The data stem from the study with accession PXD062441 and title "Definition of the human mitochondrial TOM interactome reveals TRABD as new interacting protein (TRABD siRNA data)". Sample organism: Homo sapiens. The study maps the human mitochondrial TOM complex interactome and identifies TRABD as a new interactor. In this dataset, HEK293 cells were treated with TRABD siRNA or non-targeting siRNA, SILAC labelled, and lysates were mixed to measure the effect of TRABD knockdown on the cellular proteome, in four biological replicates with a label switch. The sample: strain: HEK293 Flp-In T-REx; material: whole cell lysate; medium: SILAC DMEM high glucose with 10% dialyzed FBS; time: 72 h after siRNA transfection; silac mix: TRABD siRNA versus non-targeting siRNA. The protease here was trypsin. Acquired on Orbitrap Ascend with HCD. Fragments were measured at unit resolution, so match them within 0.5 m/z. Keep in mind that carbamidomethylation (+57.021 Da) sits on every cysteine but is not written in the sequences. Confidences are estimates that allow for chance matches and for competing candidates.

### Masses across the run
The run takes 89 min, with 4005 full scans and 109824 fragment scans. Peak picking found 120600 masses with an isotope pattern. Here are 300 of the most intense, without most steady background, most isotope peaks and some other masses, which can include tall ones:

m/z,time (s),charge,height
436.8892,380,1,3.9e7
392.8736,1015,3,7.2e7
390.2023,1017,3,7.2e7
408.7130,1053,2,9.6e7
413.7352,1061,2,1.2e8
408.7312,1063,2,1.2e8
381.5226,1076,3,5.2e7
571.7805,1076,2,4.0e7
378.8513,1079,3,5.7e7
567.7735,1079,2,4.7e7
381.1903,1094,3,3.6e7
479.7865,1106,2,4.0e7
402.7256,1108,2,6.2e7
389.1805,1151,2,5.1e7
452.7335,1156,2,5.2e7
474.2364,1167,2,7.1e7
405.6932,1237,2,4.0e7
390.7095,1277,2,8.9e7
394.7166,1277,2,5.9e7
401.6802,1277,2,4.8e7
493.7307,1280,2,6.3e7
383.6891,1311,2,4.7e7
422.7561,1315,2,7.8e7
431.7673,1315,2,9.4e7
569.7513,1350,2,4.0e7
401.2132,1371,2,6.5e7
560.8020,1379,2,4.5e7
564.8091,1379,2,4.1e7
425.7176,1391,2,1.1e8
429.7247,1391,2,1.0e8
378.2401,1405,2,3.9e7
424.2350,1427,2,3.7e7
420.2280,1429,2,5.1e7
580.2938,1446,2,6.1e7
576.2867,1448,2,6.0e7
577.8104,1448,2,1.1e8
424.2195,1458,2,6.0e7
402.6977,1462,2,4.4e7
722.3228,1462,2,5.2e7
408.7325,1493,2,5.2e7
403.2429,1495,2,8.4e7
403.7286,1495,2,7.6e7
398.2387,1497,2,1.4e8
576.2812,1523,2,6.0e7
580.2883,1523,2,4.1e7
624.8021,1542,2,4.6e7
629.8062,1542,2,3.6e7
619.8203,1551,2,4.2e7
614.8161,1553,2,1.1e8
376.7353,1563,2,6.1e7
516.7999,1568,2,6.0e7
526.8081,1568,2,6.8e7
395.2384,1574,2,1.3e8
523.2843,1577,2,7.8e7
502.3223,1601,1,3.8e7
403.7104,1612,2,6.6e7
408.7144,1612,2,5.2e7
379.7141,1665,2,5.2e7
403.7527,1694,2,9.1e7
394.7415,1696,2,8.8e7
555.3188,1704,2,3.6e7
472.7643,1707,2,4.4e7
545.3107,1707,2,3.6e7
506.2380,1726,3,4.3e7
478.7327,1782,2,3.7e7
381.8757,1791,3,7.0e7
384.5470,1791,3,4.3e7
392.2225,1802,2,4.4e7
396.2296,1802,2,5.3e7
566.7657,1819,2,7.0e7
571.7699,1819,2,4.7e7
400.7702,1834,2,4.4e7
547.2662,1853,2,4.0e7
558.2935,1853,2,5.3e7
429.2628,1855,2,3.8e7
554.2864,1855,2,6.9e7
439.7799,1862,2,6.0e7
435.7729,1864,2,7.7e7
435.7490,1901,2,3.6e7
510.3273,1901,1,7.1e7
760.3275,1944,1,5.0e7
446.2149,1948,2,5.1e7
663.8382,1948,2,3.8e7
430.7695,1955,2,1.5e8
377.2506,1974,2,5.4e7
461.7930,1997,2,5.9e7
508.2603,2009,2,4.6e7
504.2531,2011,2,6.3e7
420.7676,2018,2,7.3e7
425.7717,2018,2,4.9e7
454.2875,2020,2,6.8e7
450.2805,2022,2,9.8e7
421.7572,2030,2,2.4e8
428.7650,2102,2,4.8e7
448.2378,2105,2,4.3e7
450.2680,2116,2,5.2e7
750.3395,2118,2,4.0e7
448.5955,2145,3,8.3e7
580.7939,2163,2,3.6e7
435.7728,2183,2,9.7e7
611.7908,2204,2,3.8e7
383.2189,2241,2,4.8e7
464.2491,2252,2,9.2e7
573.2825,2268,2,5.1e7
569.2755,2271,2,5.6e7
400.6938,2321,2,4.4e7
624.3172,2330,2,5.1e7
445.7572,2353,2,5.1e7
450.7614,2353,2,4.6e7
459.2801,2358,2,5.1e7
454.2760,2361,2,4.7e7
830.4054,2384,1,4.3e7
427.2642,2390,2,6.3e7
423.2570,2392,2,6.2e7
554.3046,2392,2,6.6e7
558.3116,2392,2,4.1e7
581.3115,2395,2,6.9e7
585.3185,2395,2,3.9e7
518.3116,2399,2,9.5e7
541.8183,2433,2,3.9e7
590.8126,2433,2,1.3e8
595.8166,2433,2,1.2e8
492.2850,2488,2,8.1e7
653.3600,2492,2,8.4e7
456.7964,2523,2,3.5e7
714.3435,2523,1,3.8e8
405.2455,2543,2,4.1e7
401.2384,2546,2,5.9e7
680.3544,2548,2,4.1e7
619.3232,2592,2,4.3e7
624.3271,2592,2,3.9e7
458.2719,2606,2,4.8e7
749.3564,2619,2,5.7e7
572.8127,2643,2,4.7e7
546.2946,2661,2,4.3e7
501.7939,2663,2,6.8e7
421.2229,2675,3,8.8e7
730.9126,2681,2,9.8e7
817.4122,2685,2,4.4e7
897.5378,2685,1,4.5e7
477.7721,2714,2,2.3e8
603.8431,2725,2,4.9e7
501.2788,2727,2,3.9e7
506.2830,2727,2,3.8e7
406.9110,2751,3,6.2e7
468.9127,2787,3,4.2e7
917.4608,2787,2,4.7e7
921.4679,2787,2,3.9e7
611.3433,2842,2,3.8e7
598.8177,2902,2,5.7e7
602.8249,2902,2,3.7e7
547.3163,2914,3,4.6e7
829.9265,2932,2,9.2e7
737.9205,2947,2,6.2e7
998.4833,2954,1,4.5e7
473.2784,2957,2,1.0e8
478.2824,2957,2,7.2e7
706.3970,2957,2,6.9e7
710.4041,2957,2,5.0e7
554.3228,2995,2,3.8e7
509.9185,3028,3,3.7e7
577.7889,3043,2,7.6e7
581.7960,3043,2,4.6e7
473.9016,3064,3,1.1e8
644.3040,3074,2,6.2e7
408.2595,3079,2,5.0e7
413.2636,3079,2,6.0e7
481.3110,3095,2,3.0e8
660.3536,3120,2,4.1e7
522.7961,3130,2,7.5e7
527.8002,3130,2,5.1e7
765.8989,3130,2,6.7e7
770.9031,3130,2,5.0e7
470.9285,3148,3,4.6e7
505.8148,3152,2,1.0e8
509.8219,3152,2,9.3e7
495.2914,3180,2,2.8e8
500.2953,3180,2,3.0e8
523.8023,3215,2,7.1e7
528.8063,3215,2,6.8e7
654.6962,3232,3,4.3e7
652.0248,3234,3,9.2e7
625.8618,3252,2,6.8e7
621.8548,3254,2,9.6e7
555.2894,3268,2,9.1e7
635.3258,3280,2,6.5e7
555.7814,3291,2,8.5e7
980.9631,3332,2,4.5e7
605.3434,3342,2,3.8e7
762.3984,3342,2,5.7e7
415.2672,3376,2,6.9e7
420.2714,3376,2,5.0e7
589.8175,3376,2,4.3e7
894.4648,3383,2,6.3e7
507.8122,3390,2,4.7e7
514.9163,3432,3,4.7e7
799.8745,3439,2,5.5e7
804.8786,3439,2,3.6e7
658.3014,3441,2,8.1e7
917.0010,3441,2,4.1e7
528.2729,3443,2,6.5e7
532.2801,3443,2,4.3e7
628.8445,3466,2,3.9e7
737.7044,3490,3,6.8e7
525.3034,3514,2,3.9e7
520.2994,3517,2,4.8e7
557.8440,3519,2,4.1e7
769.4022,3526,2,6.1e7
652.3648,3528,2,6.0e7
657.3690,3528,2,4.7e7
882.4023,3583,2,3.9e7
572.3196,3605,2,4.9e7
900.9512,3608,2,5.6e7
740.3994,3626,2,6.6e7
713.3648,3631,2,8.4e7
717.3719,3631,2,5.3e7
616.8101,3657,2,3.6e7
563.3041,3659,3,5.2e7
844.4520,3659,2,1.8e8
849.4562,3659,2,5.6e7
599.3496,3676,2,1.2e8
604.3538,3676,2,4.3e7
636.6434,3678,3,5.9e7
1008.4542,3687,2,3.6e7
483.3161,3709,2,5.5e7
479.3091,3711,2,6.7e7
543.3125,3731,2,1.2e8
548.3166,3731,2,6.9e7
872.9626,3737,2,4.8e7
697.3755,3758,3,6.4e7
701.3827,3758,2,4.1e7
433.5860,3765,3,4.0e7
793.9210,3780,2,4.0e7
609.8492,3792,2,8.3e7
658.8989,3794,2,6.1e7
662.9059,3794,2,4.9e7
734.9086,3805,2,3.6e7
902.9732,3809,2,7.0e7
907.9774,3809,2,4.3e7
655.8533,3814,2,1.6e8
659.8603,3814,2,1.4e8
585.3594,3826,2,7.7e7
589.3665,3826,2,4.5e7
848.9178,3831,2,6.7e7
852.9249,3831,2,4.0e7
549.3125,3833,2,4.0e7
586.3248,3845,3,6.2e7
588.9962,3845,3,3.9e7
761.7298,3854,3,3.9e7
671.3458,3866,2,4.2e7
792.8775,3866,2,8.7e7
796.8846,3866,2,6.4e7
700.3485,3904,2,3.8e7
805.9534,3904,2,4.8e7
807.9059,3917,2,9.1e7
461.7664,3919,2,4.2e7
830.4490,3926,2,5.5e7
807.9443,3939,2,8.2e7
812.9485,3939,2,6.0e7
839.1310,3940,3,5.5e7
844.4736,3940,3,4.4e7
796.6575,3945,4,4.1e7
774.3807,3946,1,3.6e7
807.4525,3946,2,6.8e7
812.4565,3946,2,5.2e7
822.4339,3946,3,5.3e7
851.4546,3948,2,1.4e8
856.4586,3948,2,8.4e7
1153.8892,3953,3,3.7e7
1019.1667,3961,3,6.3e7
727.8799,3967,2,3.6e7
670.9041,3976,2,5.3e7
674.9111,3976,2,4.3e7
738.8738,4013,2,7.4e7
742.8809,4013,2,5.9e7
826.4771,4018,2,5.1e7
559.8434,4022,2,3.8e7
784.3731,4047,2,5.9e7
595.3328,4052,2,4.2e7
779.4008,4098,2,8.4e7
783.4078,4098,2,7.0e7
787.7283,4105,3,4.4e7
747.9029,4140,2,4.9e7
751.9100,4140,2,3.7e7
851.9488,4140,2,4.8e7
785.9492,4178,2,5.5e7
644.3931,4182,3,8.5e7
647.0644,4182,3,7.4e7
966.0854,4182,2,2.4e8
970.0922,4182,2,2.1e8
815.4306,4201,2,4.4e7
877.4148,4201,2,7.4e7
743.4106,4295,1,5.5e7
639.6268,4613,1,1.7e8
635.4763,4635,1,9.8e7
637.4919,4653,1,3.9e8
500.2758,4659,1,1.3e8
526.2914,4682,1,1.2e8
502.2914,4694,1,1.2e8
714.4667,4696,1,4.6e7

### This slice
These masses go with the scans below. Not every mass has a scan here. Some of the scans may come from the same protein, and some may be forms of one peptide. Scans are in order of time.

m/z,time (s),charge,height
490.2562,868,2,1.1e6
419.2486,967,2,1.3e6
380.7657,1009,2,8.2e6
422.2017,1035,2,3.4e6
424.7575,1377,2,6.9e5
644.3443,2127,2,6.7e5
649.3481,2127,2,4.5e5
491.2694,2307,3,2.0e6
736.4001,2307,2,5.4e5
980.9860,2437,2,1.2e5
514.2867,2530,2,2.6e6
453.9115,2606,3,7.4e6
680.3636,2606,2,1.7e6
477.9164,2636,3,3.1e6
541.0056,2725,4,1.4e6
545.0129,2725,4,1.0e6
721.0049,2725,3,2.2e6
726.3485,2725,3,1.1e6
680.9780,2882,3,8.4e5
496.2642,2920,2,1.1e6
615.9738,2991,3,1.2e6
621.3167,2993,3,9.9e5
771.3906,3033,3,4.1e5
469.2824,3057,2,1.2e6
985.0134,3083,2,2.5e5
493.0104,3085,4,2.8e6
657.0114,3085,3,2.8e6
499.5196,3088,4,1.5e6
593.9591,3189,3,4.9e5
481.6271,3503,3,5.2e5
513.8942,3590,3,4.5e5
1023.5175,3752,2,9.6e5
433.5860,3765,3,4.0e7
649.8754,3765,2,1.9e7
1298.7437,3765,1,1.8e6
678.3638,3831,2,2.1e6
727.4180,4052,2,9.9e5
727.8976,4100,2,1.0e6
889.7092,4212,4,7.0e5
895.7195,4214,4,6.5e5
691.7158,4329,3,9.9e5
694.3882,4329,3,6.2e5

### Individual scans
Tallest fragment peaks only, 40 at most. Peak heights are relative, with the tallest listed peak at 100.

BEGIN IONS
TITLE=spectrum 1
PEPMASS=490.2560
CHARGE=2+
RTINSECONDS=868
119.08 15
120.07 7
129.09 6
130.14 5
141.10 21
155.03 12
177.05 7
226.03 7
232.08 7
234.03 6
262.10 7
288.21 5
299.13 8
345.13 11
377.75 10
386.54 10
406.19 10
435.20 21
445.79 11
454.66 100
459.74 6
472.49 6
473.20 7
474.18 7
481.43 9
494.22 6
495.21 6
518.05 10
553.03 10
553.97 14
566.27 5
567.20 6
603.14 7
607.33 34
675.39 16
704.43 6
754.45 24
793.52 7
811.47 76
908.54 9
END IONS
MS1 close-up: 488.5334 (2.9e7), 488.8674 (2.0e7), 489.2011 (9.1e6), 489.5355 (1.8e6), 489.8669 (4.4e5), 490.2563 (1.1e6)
What each peak is:
141.10 → a2
155.03 → y1
226.03 → b3
345.13 → a4
377.75 → y6^2
406.19 → y7^2
435.20 → y3
445.79 → y8-H2O^2
454.66 → y8^2
481.43 → p-H2O^2
607.33 → y5
754.45 → y6
793.52 → y7-H2O
811.47 → y7
908.54 → y8
Proposed sequence: APGFGDNR[+10.0083]K[+8.0142]
Certainty: secure
Source protein: 60 kDa heat shock protein, mitochondrial (HSPD1, P10809)

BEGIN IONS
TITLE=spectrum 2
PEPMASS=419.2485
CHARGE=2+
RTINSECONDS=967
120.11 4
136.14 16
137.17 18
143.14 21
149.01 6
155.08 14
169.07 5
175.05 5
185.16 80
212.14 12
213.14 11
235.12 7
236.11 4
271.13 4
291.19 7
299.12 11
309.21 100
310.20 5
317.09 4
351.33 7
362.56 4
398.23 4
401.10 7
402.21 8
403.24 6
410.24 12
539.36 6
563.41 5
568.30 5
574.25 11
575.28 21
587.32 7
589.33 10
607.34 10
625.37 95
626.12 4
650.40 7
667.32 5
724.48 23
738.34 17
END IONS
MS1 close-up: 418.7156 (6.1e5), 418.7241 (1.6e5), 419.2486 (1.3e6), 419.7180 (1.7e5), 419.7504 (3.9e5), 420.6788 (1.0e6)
What each peak is:
137.17 → y1-H2O
155.08 → y1
185.16 → a2
212.14 → y2
213.14 → b2
291.19 → y3-H2O
309.21 → y3
568.30 → y6
607.34 → y7-H2O
625.37 → y7
724.48 → y8
Proposed sequence: LVGGTTPGK[+8.0142]
Certainty: secure
Source protein: Succinate--CoA ligase [ADP/GDP-forming] subunit alpha, mitochondrial (SUCLG1, P53597)

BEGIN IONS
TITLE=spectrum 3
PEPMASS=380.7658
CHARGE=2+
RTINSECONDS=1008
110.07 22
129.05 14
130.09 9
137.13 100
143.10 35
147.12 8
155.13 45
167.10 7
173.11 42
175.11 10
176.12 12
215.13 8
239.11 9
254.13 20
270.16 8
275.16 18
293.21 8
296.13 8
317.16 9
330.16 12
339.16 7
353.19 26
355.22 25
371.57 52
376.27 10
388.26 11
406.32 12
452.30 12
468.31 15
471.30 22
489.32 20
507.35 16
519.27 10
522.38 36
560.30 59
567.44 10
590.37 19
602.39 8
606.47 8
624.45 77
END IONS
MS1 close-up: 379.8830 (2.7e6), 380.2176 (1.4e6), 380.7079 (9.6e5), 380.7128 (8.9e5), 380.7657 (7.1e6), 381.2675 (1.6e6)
What each peak is:
137.13 → y1-H2O
155.13 → y1
176.12 → b2-H2O
254.13 → y2
275.16 → b3-H2O
293.21 → b3
355.22 → y3
371.57 → p-H2O^2
388.26 → b4-H2O
406.32 → b4
468.31 → y4
489.32 → b5-H2O
507.35 → b5
567.44 → y5
606.47 → b6
624.45 → y6
Proposed sequence: K[+8.0142]GVITVK[+8.0142]
Certainty: secure
Source protein: 60 kDa heat shock protein, mitochondrial (HSPD1, P10809)

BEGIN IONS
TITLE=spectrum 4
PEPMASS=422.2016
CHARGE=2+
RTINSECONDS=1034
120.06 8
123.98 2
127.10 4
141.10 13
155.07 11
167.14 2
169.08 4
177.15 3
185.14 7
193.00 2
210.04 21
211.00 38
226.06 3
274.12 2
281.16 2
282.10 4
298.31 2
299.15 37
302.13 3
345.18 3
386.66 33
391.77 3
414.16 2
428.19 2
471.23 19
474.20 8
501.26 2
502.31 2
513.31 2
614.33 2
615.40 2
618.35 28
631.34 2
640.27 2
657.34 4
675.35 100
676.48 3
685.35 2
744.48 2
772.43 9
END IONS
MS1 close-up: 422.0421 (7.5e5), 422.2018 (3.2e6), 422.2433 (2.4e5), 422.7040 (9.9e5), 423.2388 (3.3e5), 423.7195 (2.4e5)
Against scan 1, the neutral mass is about 136.11 Da lighter. Shared peaks include that scan's b3. Shifted by that mass: scan 1's y3 to 299.15 (y2 here), y5 to 471.23 (y4 here), y6 to 618.35 (y5 here), y7 to 675.35 (y6 here), y8 to 772.43 (y7 here).
What each peak is:
120.06 → F immonium
141.10 → a2
167.14 → y1-H2O
169.08 → b2
185.14 → y1
226.06 → b3
281.16 → y2-H2O
282.10 → y2-NH3
299.15 → y2
345.18 → a4
386.66 → y7^2
471.23 → y4
618.35 → y5
631.34 → a7
657.34 → y6-H2O
675.35 → y6
676.48 → y6 iso1
772.43 → y7
Proposed sequence: APGFGDNR[+10.0083]
Certainty: secure
Source protein: 60 kDa heat shock protein, mitochondrial (HSPD1, P10809)

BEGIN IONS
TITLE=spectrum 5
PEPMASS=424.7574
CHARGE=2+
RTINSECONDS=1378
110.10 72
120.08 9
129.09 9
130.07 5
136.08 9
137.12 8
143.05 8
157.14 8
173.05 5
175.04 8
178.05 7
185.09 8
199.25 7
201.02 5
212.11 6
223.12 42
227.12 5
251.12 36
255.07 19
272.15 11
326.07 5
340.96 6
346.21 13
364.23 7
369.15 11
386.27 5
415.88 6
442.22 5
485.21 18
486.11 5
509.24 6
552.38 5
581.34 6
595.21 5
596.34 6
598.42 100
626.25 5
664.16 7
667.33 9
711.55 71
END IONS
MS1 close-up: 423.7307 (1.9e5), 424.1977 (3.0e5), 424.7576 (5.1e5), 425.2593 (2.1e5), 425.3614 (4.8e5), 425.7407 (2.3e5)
What each peak is:
157.14 → y1-H2O
175.04 → y1
223.12 → a2
251.12 → b2
255.07 → y2-NH3
272.15 → y2
346.21 → b3-H2O
364.23 → b3
369.15 → y3-NH3
386.27 → y3
415.88 → p-H2O^2
485.21 → y4
486.11 → y4 iso1
581.34 → y5-NH3
598.42 → y5
711.55 → y6
Proposed sequence: HLLVNPR
Certainty: secure
Source protein: Actin-related protein 10 (ACTR10, Q9NZ32)

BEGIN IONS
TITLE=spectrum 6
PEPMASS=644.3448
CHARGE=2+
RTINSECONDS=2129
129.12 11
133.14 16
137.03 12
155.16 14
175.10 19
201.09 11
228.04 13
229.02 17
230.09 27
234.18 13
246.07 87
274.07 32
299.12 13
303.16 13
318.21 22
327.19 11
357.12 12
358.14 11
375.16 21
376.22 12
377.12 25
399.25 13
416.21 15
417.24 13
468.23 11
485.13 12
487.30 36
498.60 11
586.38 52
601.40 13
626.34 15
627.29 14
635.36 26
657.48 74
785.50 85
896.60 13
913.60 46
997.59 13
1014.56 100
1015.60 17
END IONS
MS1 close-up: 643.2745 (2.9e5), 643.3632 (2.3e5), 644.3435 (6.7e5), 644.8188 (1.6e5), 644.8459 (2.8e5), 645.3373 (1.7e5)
What each peak is:
133.14 → a1
175.10 → y1
246.07 → a2
274.07 → b2
303.16 → y2
357.12 → b3-H2O
375.16 → b3
399.25 → y3-NH3
416.21 → y3
485.13 → b4-H2O
487.30 → y4
586.38 → y5
635.36 → p-H2O^2
657.48 → y6
785.50 → y7
913.60 → y8
1014.56 → y9
1015.60 → y9 iso1
Proposed sequence: CLTQQAVALQR
Certainty: secure
Source protein: Clustered mitochondria protein homolog (CLUH, O75153)

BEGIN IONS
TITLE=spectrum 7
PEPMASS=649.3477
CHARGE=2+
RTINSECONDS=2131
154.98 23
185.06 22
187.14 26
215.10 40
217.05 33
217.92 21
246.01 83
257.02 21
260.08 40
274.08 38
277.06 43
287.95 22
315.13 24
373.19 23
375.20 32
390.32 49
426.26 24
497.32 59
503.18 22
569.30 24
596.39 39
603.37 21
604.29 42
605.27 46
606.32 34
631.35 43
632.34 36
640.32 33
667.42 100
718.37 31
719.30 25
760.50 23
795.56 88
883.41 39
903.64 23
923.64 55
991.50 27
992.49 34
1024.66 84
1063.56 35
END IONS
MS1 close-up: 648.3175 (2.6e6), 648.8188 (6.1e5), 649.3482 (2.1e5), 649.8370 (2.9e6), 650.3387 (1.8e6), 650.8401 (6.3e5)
Compared with scan 6, the neutral mass is about 10.01 Da heavier. Recurring here: scan 6's b2 and b3. Moved by the same mass: scan 6's y1 to 185.06, y3 to 426.26, y4 to 497.32, y5 to 596.39, y6 to 667.42.
What each peak is:
185.06 → y1
246.01 → a2
274.08 → b2
375.20 → b3
426.26 → y3
497.32 → y4
503.18 → b4
569.30 → y10^2
596.39 → y5
603.37 → a5
631.35 → b5
640.32 → p-H2O^2
667.42 → y6
795.56 → y7
923.64 → y8
1024.66 → y9
Proposed sequence: CLTQQAVALQR[+10.0083]
Certainty: secure
Source protein: Clustered mitochondria protein homolog (CLUH, O75153)

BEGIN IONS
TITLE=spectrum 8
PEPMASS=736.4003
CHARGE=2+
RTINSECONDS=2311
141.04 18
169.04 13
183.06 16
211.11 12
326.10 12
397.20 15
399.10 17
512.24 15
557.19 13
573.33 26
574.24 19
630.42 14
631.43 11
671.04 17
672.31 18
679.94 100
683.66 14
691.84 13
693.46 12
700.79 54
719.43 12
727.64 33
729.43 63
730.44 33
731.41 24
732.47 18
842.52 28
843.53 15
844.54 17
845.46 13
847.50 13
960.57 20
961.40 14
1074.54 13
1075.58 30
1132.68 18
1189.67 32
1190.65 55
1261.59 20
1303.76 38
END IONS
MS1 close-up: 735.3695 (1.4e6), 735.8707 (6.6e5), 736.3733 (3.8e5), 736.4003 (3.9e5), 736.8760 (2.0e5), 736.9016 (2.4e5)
What each peak is:
183.06 → a2
211.11 → b2
397.20 → b4
512.24 → b5
671.04 → y12-H2O^2
679.94 → y12^2
727.64 → p-H2O^2
847.50 → y7
960.57 → y8
961.40 → y8 iso1
1075.58 → y9
1132.68 → y10
1189.67 → b11
1261.59 → y11
Proposed sequence: LPEGDLGK[+8.0142]EIEQK[+8.0142]
Certainty: secure
Source protein: Eukaryotic translation initiation factor 5A-1 (EIF5A, P63241) (or a close relative)

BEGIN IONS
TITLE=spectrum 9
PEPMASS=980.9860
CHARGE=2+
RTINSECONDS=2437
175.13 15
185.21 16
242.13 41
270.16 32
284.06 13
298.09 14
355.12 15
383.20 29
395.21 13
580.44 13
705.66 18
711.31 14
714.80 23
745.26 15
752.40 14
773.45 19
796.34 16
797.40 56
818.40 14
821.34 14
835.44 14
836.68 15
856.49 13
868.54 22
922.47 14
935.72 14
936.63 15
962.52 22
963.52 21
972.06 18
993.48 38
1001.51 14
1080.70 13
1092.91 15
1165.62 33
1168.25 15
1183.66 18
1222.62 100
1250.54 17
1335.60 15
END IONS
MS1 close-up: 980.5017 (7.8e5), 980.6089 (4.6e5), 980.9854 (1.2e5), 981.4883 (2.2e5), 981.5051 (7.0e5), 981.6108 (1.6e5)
What each peak is:
242.13 → y2
711.31 → a8
773.45 → y17^2
796.34 → b9
797.40 → y9
868.54 → y10
922.47 → y11-NH3
936.63 → y21-H2O^2
972.06 → p-H2O^2
1165.62 → y13
1222.62 → y14
1335.60 → y15
Proposed sequence: ASAEGPLLGPEAAPSGEGAGSK[+8.0142]
Certainty: probable
Source protein: Protein cholesin (CHLSN, Q9BRJ6)

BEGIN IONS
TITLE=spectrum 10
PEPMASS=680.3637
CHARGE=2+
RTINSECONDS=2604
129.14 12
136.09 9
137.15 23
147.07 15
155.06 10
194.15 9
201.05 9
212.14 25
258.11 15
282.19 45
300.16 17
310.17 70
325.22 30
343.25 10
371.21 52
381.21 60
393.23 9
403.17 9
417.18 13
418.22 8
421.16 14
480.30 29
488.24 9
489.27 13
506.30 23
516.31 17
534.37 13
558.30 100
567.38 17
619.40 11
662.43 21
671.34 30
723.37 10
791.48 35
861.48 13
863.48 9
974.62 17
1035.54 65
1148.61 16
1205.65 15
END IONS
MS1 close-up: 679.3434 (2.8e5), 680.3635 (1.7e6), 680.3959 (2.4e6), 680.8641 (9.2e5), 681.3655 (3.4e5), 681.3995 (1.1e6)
What each peak is:
137.15 → y1-H2O
155.06 → y1
194.15 → y2-H2O
212.14 → y2
325.22 → y3
480.30 → y5-NH3
506.30 → b4-H2O
558.30 → y10^2
619.40 → b5-H2O
671.34 → p-H2O^2
723.37 → y7
863.48 → b7
1035.54 → b9
1148.61 → b10
1205.65 → b11
Proposed sequence: EDLR[+10.0083]LPEGDLGK[+8.0142]
Certainty: secure
Source protein: Eukaryotic translation initiation factor 5A-1 (EIF5A, P63241) (or a close relative)

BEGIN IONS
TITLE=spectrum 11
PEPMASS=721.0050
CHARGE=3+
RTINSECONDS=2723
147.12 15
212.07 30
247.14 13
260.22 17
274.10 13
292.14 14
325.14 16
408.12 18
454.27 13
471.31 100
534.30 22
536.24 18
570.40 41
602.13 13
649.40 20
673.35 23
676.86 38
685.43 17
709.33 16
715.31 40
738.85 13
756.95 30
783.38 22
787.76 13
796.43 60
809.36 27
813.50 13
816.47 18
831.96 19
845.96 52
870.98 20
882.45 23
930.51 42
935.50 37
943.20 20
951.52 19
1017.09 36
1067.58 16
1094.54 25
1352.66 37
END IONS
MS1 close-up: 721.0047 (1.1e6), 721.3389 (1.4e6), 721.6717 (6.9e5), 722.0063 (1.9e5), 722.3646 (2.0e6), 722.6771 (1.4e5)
What each peak is:
147.12 → y1
260.22 → y2
274.10 → b2-H2O
292.14 → b2
325.14 → b5^2
471.31 → y4
534.30 → y9^2
536.24 → b4
570.40 → y5
649.40 → b5
673.35 → b11^2
676.86 → y12^2
685.43 → y6
715.31 → p-H2O^3
738.85 → b12^2
756.95 → y13^2
796.43 → b13^2
809.36 → b6
813.50 → y14^2
816.47 → y7
845.96 → b14^2
870.98 → y15^2
930.51 → y8
935.50 → y16^2
951.52 → b16^2
1017.09 → y17^2
1067.58 → y9
1094.54 → b9
1352.66 → y12
Proposed sequence: KYEDICPSTHNMDVPNIK
Certainty: secure
Source protein: Eukaryotic translation initiation factor 5A-1 (EIF5A, P63241) (or a close relative)

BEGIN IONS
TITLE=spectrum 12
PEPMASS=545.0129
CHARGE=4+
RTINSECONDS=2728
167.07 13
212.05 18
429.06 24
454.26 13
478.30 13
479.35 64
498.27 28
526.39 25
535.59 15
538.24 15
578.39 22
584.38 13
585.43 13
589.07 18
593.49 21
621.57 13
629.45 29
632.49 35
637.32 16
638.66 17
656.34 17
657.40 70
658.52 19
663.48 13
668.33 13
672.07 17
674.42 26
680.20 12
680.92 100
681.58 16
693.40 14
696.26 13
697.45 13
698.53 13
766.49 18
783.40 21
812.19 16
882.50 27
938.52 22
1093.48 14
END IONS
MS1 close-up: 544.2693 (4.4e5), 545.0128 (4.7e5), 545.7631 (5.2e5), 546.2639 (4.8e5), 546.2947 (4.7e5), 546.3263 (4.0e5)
What each peak is:
454.26 → y12^3
479.35 → y4
538.24 → y9^2
578.39 → y5
589.07 → y10^2
632.49 → y11^2
637.32 → b16^3
657.40 → b5
658.52 → b5 iso1
668.33 → b11-H2O^2
680.92 → y12^2
693.40 → y6
938.52 → y8
Proposed sequence: K[+8.0142]YEDICPSTHNMDVPNIK[+8.0142]
Certainty: secure
Source protein: Eukaryotic translation initiation factor 5A-1 (EIF5A, P63241) (or a close relative)

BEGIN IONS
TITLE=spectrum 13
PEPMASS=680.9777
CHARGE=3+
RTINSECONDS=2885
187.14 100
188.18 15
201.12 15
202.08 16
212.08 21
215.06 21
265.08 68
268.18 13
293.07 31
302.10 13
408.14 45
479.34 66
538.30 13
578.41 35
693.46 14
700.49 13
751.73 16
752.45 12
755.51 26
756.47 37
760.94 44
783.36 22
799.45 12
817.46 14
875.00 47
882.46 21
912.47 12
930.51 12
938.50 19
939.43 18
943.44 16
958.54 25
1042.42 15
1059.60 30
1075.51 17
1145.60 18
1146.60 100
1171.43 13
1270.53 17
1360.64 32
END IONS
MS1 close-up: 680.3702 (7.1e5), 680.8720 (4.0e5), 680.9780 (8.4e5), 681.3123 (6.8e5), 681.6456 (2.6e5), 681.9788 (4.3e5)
Against scan 12, this peptide measures about 136.11 Da lighter. The peaks in common include scan 12's y4, y5, y6, y8 and y9^2.
What each peak is:
265.08 → a2
268.18 → y2
293.07 → b2
408.14 → b3
479.34 → y4
538.30 → y9^2
578.41 → y5
693.46 → y6
760.94 → y13^2
817.46 → y14^2
875.00 → y15^2
930.51 → y16-H2O^2
938.50 → y8
1075.51 → y9
1360.64 → y12
Proposed sequence: YEDICPSTHNMDVPNIK[+8.0142]
Certainty: secure
Source protein: Eukaryotic translation initiation factor 5A-1 (EIF5A, P63241) (or a close relative)

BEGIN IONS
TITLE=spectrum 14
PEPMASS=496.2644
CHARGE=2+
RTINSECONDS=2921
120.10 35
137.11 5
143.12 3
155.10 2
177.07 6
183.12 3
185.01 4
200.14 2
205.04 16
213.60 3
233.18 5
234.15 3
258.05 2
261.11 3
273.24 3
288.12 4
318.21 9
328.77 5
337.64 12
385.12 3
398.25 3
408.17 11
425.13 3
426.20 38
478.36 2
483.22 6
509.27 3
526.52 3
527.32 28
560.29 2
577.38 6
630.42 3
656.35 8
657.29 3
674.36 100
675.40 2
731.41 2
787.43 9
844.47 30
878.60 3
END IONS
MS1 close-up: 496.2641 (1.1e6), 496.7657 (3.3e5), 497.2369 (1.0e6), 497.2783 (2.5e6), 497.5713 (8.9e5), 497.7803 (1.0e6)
What each peak is:
177.07 → a2
185.01 → y1
205.04 → b2
213.60 → y4^2
318.21 → b3
337.64 → y6^2
408.17 → y4-H2O
426.20 → y4
509.27 → y5-H2O
527.32 → y5
656.35 → y6-H2O
674.36 → y6
675.40 → y6 iso1
787.43 → y7
844.47 → y8
Proposed sequence: FGLFTPGSR[+10.0083]
Certainty: secure
Source protein: Oxygen-dependent coproporphyrinogen-III oxidase, mitochondrial (CPOX, P36551)

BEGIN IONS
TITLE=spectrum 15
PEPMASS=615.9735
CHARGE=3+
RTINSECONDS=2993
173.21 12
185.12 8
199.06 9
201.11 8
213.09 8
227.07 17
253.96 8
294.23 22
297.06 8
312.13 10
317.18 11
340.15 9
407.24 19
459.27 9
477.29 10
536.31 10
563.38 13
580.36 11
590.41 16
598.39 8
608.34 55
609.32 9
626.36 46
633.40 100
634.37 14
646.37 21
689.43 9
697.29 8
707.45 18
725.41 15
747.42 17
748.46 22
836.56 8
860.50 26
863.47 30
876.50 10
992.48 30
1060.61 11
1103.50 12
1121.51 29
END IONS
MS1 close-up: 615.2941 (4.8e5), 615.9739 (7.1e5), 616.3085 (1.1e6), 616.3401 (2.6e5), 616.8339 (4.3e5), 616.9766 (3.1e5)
What each peak is:
294.23 → y2
297.06 → b3-H2O
317.18 → y5^2
407.24 → y3
536.31 → y4
608.34 → b6-H2O
626.36 → b6
633.40 → y5
634.37 → y5 iso1
707.45 → b7-H2O
725.41 → b7
748.46 → y6
863.47 → y7
992.48 → y8
1103.50 → y9-H2O
1121.51 → y9
Proposed sequence: EGKPTIVEEDDPELFK
Certainty: secure
Source protein: DnaJ homolog subfamily C member 8 (DNAJC8, O75937)

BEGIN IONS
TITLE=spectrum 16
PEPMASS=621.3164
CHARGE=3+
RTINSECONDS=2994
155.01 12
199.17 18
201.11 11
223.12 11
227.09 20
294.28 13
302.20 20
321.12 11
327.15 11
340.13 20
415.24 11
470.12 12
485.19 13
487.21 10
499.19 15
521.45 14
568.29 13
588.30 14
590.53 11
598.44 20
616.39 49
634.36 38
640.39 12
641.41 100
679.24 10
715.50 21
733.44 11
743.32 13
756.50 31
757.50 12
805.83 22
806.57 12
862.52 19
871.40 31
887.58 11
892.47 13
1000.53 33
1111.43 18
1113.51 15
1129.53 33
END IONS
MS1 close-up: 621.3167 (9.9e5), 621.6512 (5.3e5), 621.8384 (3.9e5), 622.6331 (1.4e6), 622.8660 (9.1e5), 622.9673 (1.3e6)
What each peak is:
302.20 → y2
415.24 → y3
521.45 → b5
616.39 → b6-H2O
634.36 → b6
641.41 → y5
715.50 → b7-H2O or b13-H2O^2
733.44 → b7
756.50 → y6
757.50 → y6 iso1
862.52 → b8
871.40 → y7
1000.53 → y8
1129.53 → y9
Proposed sequence: EGK[+8.0142]PTIVEEDDPELFK[+8.0142]
Certainty: secure
Source protein: DnaJ homolog subfamily C member 8 (DNAJC8, O75937)

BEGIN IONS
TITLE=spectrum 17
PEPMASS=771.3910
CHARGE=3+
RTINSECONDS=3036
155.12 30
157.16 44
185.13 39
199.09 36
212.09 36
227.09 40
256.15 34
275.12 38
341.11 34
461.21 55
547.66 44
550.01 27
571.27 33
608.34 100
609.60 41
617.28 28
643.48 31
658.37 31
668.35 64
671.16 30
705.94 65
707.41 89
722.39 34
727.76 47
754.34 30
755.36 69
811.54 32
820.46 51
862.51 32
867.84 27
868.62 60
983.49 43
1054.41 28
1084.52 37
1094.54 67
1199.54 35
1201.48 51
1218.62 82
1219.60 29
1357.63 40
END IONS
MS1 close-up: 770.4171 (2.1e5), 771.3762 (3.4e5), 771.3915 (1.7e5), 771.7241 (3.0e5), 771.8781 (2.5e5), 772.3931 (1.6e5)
What each peak is:
157.16 → y2^2
185.13 → y1
571.27 → y4
658.37 → b13^2
668.35 → y5
755.36 → y6
868.62 → y7
1054.41 → y19-H2O^2
1094.54 → y9
1218.62 → b12
1219.60 → b12 iso1
Proposed sequence: GEAVLR[+10.0083]PGLDAEPELSPEEQR[+10.0083]
Certainty: probable
Source protein: Protein cholesin (CHLSN, Q9BRJ6)

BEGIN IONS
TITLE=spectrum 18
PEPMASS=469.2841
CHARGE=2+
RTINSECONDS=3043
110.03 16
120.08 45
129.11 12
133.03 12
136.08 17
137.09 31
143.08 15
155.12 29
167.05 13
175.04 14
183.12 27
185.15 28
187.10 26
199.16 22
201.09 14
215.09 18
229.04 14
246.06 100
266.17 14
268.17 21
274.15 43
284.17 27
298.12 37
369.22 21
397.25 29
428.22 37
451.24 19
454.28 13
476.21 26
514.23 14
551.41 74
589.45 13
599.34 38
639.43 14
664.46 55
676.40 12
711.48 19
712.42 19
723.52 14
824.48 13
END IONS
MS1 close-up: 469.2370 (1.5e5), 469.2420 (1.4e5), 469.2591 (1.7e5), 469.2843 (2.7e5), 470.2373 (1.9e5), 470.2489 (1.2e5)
What each peak is:
133.03 → a1
137.09 → y1-H2O
155.12 → y1
246.06 → a2
268.17 → y2
274.15 → b2
369.22 → b3-H2O
454.28 → y4
551.41 → y5
664.46 → y6
Proposed sequence: CIIPSVIK[+8.0142]
Certainty: secure
Source protein: Actin-related protein 10 (ACTR10, Q9NZ32)

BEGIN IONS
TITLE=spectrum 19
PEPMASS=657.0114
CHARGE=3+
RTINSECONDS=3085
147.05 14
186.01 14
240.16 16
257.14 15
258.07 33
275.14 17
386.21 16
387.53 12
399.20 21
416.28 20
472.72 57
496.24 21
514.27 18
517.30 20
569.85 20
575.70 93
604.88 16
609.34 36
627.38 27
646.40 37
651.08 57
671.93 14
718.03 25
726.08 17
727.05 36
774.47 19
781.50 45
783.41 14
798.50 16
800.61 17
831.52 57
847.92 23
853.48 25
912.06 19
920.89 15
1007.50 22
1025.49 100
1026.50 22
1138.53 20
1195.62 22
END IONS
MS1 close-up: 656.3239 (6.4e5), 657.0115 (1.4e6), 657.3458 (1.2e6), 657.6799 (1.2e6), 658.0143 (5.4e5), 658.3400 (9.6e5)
What each peak is:
147.05 → y1
257.14 → y2-H2O
258.07 → b4^2
275.14 → y2
386.21 → y3-H2O
416.28 → y7^2 or y11^3
472.72 → y8^2
496.24 → b4-H2O
514.27 → b4
517.30 → y4
569.85 → b10^2
575.70 → y15^3
609.34 → b5-H2O
627.38 → b5
646.40 → y5
651.08 → p-H2O^3
671.93 → y12^2
718.03 → b13-H2O^2
727.05 → b13^2
774.47 → y6
783.41 → b14^2
831.52 → y7
847.92 → b15^2
853.48 → b7
920.89 → y16^2
1007.50 → b9-H2O
1025.49 → b9
1026.50 → b9 iso1
1138.53 → b10
1195.62 → b11
Proposed sequence: EDLRLPEGDLGKEIEQK
Certainty: secure
Source protein: Eukaryotic translation initiation factor 5A-1 (EIF5A, P63241) (or a close relative)

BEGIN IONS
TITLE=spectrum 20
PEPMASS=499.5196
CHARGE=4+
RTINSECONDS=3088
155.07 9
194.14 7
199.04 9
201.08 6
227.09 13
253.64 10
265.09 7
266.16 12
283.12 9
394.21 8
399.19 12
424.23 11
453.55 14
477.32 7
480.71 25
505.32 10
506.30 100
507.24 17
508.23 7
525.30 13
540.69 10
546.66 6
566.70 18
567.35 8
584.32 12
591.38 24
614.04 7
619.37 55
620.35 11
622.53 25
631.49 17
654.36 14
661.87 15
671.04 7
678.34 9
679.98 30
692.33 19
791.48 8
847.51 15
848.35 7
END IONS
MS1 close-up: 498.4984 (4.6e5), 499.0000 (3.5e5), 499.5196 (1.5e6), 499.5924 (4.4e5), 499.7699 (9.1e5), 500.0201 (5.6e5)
What each peak is:
155.07 → y1
227.09 → b2-H2O
265.09 → y2-H2O
266.16 → y2-NH3
283.12 → y2
394.21 → y3-H2O
424.23 → y7^2
480.71 → y8^2
506.30 → b4-H2O
507.24 → b4-H2O iso1
525.30 → y4
546.66 → y14^3
619.37 → b5-H2O
631.49 → y11^2
654.36 → y5
671.04 → y12-H2O^2
679.98 → y12^2
847.51 → y7
848.35 → y7 iso1
Proposed sequence: EDLR[+10.0083]LPEGDLGK[+8.0142]EIEQK[+8.0142]
Certainty: secure
Source protein: Eukaryotic translation initiation factor 5A-1 (EIF5A, P63241) (or a close relative)

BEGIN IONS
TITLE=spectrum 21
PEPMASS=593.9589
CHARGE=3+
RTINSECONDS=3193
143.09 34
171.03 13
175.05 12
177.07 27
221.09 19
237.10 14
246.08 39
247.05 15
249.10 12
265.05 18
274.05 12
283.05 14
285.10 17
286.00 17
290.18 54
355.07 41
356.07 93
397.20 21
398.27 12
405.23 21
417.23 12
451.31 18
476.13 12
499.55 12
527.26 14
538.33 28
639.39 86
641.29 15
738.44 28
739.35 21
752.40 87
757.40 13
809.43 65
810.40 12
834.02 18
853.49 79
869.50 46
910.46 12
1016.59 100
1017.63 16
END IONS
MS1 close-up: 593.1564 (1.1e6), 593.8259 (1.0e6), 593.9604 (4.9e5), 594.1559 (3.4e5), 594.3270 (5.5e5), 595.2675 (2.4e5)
What each peak is:
246.08 → a2
274.05 → b2
283.05 → y2
405.23 → y7^2
527.26 → y4
641.29 → y5
757.40 → b7
809.43 → y7
910.46 → y8
Proposed sequence: CIPALDSLTPANEDQK[+8.0142]
Certainty: secure
Source protein: 60 kDa heat shock protein, mitochondrial (HSPD1, P10809)

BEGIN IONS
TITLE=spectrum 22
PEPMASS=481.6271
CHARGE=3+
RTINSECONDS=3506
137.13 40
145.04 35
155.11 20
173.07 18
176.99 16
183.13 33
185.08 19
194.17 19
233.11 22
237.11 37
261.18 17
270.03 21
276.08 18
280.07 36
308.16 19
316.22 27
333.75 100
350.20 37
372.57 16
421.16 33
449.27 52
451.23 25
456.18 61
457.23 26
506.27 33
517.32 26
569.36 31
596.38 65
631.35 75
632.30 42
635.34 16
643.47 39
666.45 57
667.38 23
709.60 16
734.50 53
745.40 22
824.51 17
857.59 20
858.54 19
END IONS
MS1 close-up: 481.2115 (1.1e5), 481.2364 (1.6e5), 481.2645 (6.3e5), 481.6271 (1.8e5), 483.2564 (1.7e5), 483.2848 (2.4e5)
What each peak is:
137.13 → y1-H2O
155.11 → y1
237.11 → b2
350.20 → b3
449.27 → y4 or b4
506.27 → b5
596.38 → y5
734.50 → b7
824.51 → y7
Proposed sequence: VHLVGIDIFTGK[+8.0142]K[+8.0142]
Certainty: secure
Source protein: Eukaryotic translation initiation factor 5A-1 (EIF5A, P63241) (or a close relative)

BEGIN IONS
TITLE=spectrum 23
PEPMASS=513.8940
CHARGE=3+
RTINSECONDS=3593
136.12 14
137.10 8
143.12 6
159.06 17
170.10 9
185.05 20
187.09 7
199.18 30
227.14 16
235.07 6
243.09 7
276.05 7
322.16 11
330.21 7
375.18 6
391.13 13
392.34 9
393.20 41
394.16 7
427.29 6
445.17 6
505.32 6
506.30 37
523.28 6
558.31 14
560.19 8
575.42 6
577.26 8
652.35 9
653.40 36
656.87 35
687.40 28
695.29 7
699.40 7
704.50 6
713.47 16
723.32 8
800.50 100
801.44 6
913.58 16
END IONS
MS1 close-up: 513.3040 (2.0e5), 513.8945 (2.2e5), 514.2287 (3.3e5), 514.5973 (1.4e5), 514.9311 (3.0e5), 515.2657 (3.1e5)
What each peak is:
136.12 → Y immonium
159.06 → W immonium
185.05 → y1
322.16 → y2
375.18 → y3-H2O
393.20 → y3
394.16 → y3 iso1
506.30 → y4
577.26 → b4
653.40 → y5
800.50 → y6
801.44 → y6 iso1
Proposed sequence: WCDDYFFIAHR[+10.0083]
Certainty: secure
Source protein: Oxygen-dependent coproporphyrinogen-III oxidase, mitochondrial (CPOX, P36551)

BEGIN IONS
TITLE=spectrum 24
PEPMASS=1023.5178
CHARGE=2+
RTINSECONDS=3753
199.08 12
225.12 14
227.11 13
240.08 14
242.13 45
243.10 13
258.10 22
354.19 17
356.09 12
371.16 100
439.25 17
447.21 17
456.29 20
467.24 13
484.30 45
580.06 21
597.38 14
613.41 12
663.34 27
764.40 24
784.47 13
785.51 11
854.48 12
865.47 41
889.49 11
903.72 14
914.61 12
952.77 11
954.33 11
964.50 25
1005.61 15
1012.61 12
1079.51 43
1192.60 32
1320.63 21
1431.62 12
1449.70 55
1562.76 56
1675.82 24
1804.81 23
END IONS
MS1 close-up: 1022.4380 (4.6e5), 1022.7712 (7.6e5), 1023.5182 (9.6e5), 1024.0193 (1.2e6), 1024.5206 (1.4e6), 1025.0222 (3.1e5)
What each peak is:
225.12 → b2-NH3
242.13 → b2
354.19 → b3-NH3
371.16 → b3
447.21 → y3
456.29 → a4
467.24 → b4-NH3
484.30 → b4
597.38 → b5
663.34 → y5
764.40 → y6
854.48 → b7
865.47 → y7
964.50 → y8
1079.51 → y9
1192.60 → y10
1320.63 → y11
1431.62 → y12-H2O
1449.70 → y12
1562.76 → y13
1675.82 → y14
1804.81 → y15
Proposed sequence: IQEIIEQLDVTTSEYEK[+8.0142]
Certainty: secure
Source protein: 60 kDa heat shock protein, mitochondrial (HSPD1, P10809)

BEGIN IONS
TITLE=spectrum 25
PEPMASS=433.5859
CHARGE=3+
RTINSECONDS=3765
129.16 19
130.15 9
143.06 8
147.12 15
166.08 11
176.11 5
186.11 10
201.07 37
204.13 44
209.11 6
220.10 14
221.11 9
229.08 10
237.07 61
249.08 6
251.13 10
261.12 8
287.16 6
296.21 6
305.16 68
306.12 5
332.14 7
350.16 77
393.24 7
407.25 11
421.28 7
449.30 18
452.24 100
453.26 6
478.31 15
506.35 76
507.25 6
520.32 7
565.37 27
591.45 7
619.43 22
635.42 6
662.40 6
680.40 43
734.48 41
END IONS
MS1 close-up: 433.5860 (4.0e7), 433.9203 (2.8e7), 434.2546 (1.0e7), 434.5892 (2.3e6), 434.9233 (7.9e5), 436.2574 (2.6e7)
Compared with scan 22, the neutral mass is about 144.12 Da lighter. Shared peaks include that scan's b2, b3, b5 and b7. Shifted by that mass: that scan's y5 to 452.24 (y4 here), y7 to 680.40 (y6 here).
What each peak is:
129.16 → y1-H2O
147.12 → y1
186.11 → y2-H2O
204.13 → y2
209.11 → a2
237.07 → b2
287.16 → y3-H2O
305.16 → y3
350.16 → b3
421.28 → a4
449.30 → b4
452.24 → y4
453.26 → y4 iso1
478.31 → a5
506.35 → b5
507.25 → b5 iso1
565.37 → y5
619.43 → b6
662.40 → y6-H2O
680.40 → y6
734.48 → b7
Proposed sequence: VHLVGIDIFTGK
Certainty: secure
Source protein: Eukaryotic translation initiation factor 5A-1 (EIF5A, P63241) (or a close relative)

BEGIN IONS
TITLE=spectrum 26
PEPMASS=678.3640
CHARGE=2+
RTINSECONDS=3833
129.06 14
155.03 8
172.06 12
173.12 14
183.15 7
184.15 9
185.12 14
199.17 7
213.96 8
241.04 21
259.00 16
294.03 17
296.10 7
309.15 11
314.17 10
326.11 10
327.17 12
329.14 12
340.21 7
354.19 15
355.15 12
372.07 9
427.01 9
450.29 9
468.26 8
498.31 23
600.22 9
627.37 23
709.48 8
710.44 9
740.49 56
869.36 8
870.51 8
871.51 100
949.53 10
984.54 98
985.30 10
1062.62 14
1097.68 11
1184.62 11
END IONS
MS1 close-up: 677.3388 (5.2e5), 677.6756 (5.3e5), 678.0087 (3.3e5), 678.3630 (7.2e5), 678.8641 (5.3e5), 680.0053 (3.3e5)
What each peak is:
155.03 → b2-NH3
172.06 → b2
185.12 → y1
241.04 → b3-H2O
259.00 → b3
296.10 → y2-H2O
314.17 → y2
354.19 → b4-H2O
372.07 → b4
468.26 → b5-NH3
498.31 → y4
627.37 → y5
740.49 → y6
871.51 → y7
984.54 → y8
1097.68 → y9
1184.62 → y10
Proposed sequence: GNSIIMLEALER[+10.0083]
Certainty: secure
Source protein: Putative small nuclear ribonucleoprotein G-like protein 15 (SNRPGP15, A8MWD9) (or a close relative)

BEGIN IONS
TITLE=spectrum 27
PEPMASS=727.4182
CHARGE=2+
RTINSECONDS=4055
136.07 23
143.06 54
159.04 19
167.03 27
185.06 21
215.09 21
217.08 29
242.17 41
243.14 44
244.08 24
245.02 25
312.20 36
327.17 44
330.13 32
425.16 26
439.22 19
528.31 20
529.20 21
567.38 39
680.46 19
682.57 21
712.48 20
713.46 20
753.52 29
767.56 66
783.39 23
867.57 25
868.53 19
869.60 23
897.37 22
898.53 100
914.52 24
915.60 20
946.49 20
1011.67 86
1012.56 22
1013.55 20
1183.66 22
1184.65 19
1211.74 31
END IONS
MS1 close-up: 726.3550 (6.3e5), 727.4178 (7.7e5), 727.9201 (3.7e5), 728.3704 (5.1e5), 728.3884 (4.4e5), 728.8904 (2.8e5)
What each peak is:
185.06 → y1
215.09 → a2
243.14 → b2
312.20 → b3-H2O
330.13 → b3
425.16 → b4-H2O
528.31 → a5
567.38 → y5
680.46 → y6
767.56 → y7
869.60 → b8-H2O
898.53 → y8
1011.67 → y9
1012.56 → y9 iso1
1211.74 → y11
Proposed sequence: IESILMSLPLTAR[+10.0083]
Certainty: secure
Source protein: Oxygen-dependent coproporphyrinogen-III oxidase, mitochondrial (CPOX, P36551)

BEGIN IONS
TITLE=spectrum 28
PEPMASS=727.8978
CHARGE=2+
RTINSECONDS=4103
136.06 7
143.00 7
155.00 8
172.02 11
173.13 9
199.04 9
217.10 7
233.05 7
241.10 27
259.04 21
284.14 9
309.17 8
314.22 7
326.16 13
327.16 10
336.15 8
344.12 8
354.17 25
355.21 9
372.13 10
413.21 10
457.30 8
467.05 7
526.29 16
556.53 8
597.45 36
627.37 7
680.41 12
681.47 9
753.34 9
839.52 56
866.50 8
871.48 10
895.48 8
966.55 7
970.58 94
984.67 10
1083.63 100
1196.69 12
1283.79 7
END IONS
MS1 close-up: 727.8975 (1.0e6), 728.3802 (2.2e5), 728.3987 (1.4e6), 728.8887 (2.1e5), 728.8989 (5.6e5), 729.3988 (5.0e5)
Relative to scan 26, this peptide measures about 99.07 Da heavier. The peaks in common include scan 26's b2, b3 and b4. Shifted by that mass: that scan's y1 to 284.14 (y2 here), y2 to 413.21 (y3 here), y4 to 597.45 (y5 here), y6 to 839.52 (y7 here), y7 to 970.58 (y8 here).
What each peak is:
155.00 → b2-NH3
172.02 → b2
241.10 → b3-H2O
259.04 → b3
284.14 → y2
344.12 → a4
354.17 → b4-H2O
372.13 → b4
413.21 → y3
457.30 → a5
526.29 → y4
597.45 → y5
839.52 → y7
970.58 → y8
1083.63 → y9
1196.69 → y10
1283.79 → y11
Proposed sequence: GNSIIMLEALER[+10.0083]V
Certainty: secure
Source protein: Putative small nuclear ribonucleoprotein G-like protein 15 (SNRPGP15, A8MWD9) (or a close relative)

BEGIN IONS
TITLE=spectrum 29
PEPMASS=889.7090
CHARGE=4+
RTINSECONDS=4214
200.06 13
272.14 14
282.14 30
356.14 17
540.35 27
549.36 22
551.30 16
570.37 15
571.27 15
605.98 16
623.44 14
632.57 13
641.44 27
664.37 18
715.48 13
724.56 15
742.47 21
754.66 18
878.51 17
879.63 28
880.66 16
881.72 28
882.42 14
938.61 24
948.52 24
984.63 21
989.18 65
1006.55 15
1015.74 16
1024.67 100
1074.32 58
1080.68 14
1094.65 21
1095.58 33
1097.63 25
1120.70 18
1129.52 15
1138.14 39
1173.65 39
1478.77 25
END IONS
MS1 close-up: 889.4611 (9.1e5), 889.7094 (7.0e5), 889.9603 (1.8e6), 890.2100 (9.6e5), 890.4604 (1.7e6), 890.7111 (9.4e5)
What each peak is:
540.35 → b5
549.36 → b10^2
551.30 → y5
605.98 → b11^2
623.44 → b6-H2O
641.44 → b6
664.37 → y6
742.47 → b7
882.42 → y17^2
938.61 → y18^2
948.52 → y9
989.18 → y19^2
1006.55 → y29^3
1015.74 → y20-H2O^2
1024.67 → y20^2
1074.32 → y21^2
1097.63 → b10
1138.14 → y22^2
1173.65 → y23^2
Proposed sequence: QSKPVTTPEEIAQVATISANGDKEIGNIISDAMK
Certainty: probable
Source protein: 60 kDa heat shock protein, mitochondrial (HSPD1, P10809)

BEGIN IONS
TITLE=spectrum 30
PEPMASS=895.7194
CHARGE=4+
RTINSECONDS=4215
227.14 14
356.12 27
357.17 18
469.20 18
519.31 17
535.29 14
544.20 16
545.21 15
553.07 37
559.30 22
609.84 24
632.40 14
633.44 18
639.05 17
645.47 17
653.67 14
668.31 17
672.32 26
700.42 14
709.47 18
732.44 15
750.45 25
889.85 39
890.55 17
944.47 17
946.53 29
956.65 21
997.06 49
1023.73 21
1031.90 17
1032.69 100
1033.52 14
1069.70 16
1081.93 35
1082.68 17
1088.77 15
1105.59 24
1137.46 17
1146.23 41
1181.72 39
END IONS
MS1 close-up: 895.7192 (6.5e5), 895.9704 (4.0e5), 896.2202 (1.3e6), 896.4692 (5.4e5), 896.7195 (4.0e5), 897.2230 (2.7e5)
What each peak is:
535.29 → y10^2
553.07 → b10^2
559.30 → y5
609.84 → b11^2
632.40 → b6-NH3
645.47 → b12^2
672.32 → y6
709.47 → b13^2
732.44 → b7-H2O
750.45 → b7
889.85 → y17^2
946.53 → y18^2
956.65 → y9
997.06 → y19^2
1023.73 → y20-H2O^2
1032.69 → y20^2
1069.70 → y10
1081.93 → y21^2
1105.59 → b10
1146.23 → y22^2
1181.72 → y23^2
Proposed sequence: QSK[+8.0142]PVTTPEEIAQVATISANGDK[+8.0142]EIGNIISDAMK[+8.0142]
Certainty: probable
Source protein: 60 kDa heat shock protein, mitochondrial (HSPD1, P10809)

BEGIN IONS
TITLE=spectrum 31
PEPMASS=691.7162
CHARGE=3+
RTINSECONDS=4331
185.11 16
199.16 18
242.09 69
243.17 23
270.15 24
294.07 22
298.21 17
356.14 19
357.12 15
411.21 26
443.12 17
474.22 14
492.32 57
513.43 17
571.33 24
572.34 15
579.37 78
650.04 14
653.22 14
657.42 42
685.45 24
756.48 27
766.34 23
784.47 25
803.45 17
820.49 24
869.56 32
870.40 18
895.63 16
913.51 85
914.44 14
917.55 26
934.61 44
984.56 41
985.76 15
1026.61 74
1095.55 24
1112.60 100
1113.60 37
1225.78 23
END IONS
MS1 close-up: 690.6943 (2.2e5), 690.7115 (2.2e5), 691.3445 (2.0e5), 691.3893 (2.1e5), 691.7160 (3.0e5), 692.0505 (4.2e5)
What each peak is:
294.07 → y2
474.22 → y4-H2O
492.32 → y4
579.37 → y5
657.42 → a6
685.45 → b6
756.48 → a7
784.47 → b7
803.45 → y7-NH3
820.49 → y7
913.51 → b8
914.44 → b8 iso1
917.55 → y8-NH3
934.61 → y8
1026.61 → b9
Proposed sequence: FLSHSLVELLNQISPTFK
Certainty: secure
Source protein: Clustered mitochondria protein homolog (CLUH, O75153)

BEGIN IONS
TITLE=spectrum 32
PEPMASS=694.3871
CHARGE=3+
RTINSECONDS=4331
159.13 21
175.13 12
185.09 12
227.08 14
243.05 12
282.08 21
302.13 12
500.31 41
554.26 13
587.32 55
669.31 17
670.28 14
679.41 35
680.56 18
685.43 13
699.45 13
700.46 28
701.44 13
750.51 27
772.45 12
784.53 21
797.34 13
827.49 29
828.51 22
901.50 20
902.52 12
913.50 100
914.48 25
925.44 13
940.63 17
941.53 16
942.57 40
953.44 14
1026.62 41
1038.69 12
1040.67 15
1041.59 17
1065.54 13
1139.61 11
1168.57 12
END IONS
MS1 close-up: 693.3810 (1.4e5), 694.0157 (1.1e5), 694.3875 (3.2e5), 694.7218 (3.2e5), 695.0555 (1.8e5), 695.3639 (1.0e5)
Against scan 31, this peptide measures about 8.01 Da heavier. Recurring here: scan 31's b6, b7, b8 and b9. Moved by the same mass: scan 31's y2 to 302.13, y4 to 500.31, y5 to 587.32, y7 to 828.51, y8 to 942.57.
What each peak is:
302.13 → y2
500.31 → y4
554.26 → b5-H2O
587.32 → y5
685.43 → b6
700.46 → y6
701.44 → y6 iso1
784.53 → b7
828.51 → y7
913.50 → b8
914.48 → b8 iso1
925.44 → y8-NH3
942.57 → y8
1026.62 → b9
1139.61 → b10
Proposed sequence: FLSHSLVELLNQISPTFK[+8.0142]
Certainty: secure
Source protein: Clustered mitochondria protein homolog (CLUH, O75153)

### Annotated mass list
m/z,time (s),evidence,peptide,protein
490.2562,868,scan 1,APGFGDNR[+10.0083]K[+8.0142],HSPD1
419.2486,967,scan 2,LVGGTTPGK[+8.0142],SUCLG1
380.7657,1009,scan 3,K[+8.0142]GVITVK[+8.0142],HSPD1
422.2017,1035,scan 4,APGFGDNR[+10.0083],HSPD1
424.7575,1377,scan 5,HLLVNPR,ACTR10
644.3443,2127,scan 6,CLTQQAVALQR,CLUH
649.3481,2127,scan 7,CLTQQAVALQR[+10.0083],CLUH
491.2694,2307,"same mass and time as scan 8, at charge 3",LPEGDLGK[+8.0142]EIEQK[+8.0142],EIF5A (or a close relative)
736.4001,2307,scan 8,LPEGDLGK[+8.0142]EIEQK[+8.0142],EIF5A (or a close relative)
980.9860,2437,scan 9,ASAEGPLLGPEAAPSGEGAGSK[+8.0142],CHLSN
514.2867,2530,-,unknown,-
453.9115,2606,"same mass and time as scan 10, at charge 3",EDLR[+10.0083]LPEGDLGK[+8.0142],EIF5A (or a close relative)
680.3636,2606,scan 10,EDLR[+10.0083]LPEGDLGK[+8.0142],EIF5A (or a close relative)
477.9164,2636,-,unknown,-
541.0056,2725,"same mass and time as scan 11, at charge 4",KYEDICPSTHNMDVPNIK,EIF5A (or a close relative)
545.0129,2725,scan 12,K[+8.0142]YEDICPSTHNMDVPNIK[+8.0142],EIF5A (or a close relative)
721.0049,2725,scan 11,KYEDICPSTHNMDVPNIK,EIF5A (or a close relative)
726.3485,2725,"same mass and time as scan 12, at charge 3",K[+8.0142]YEDICPSTHNMDVPNIK[+8.0142],EIF5A (or a close relative)
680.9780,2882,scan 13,YEDICPSTHNMDVPNIK[+8.0142],EIF5A (or a close relative)
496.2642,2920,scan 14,FGLFTPGSR[+10.0083],CPOX
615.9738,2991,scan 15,EGKPTIVEEDDPELFK,DNAJC8
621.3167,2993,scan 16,EGK[+8.0142]PTIVEEDDPELFK[+8.0142],DNAJC8
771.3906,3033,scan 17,GEAVLR[+10.0083]PGLDAEPELSPEEQR[+10.0083],CHLSN
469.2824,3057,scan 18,CIIPSVIK[+8.0142],ACTR10
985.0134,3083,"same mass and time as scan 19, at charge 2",EDLRLPEGDLGKEIEQK,EIF5A (or a close relative)
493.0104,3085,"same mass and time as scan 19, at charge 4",EDLRLPEGDLGKEIEQK,EIF5A (or a close relative)
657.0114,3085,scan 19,EDLRLPEGDLGKEIEQK,EIF5A (or a close relative)
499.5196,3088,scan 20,EDLR[+10.0083]LPEGDLGK[+8.0142]EIEQK[+8.0142],EIF5A (or a close relative)
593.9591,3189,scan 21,CIPALDSLTPANEDQK[+8.0142],HSPD1
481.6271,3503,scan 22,VHLVGIDIFTGK[+8.0142]K[+8.0142],EIF5A (or a close relative)
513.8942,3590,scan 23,WCDDYFFIAHR[+10.0083],CPOX
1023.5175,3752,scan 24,IQEIIEQLDVTTSEYEK[+8.0142],HSPD1
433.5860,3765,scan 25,VHLVGIDIFTGK,EIF5A (or a close relative)
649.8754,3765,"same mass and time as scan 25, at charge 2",VHLVGIDIFTGK,EIF5A (or a close relative)
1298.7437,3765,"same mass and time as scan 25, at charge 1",VHLVGIDIFTGK,EIF5A (or a close relative)
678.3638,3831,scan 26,GNSIIMLEALER[+10.0083],SNRPGP15 (or a close relative)
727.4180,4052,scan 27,IESILMSLPLTAR[+10.0083],CPOX
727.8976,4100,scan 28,GNSIIMLEALER[+10.0083]V,SNRPGP15 (or a close relative)
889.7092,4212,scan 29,QSKPVTTPEEIAQVATISANGDKEIGNIISDAMK,HSPD1
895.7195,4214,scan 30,QSK[+8.0142]PVTTPEEIAQVATISANGDK[+8.0142]EIGNIISDAMK[+8.0142],HSPD1
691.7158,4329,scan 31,FLSHSLVELLNQISPTFK,CLUH
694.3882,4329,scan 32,FLSHSLVELLNQISPTFK[+8.0142],CLUH

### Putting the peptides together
- Scans 1, 3, 4, 21, 24, 29 and 30: 6 peptides of 60 kDa heat shock protein, mitochondrial (HSPD1, P10809). These scans cover residues 158-191, 196-202, 302-310, 371-387 and 447-462 of its 573 residues.
- Scans 5 and 18: 2 peptides of Actin-related protein 10 (ACTR10, Q9NZ32). These scans cover residues 37-44 and 79-85 of its 417 residues.
- Scans 6, 7, 31 and 32: 2 peptides of Clustered mitochondria protein homolog (CLUH, O75153). These scans cover residues 277-294 and 1196-1206 of its 1309 residues.
- Scans 8, 10, 11, 12, 13, 19, 20, 22 and 25: 7 peptides of Eukaryotic translation initiation factor 5A-1 (EIF5A, P63241). These scans cover residues 56-85 and 110-126 of its 154 residues. Each could also come from a close relative.
- Scans 9 and 17: 2 peptides of Protein cholesin (CHLSN, Q9BRJ6). These scans cover residues 22-64 of its 194 residues.
- Scans 14, 23 and 27: 3 peptides of Oxygen-dependent coproporphyrinogen-III oxidase, mitochondrial (CPOX, P36551). These scans cover residues 318-328 and 405-426 of its 454 residues.
- Scans 26 and 28: 2 peptides of Putative small nuclear ribonucleoprotein G-like protein 15 (SNRPGP15, A8MWD9). These scans cover residues 64-76 of its 76 residues. Each could also come from a close relative.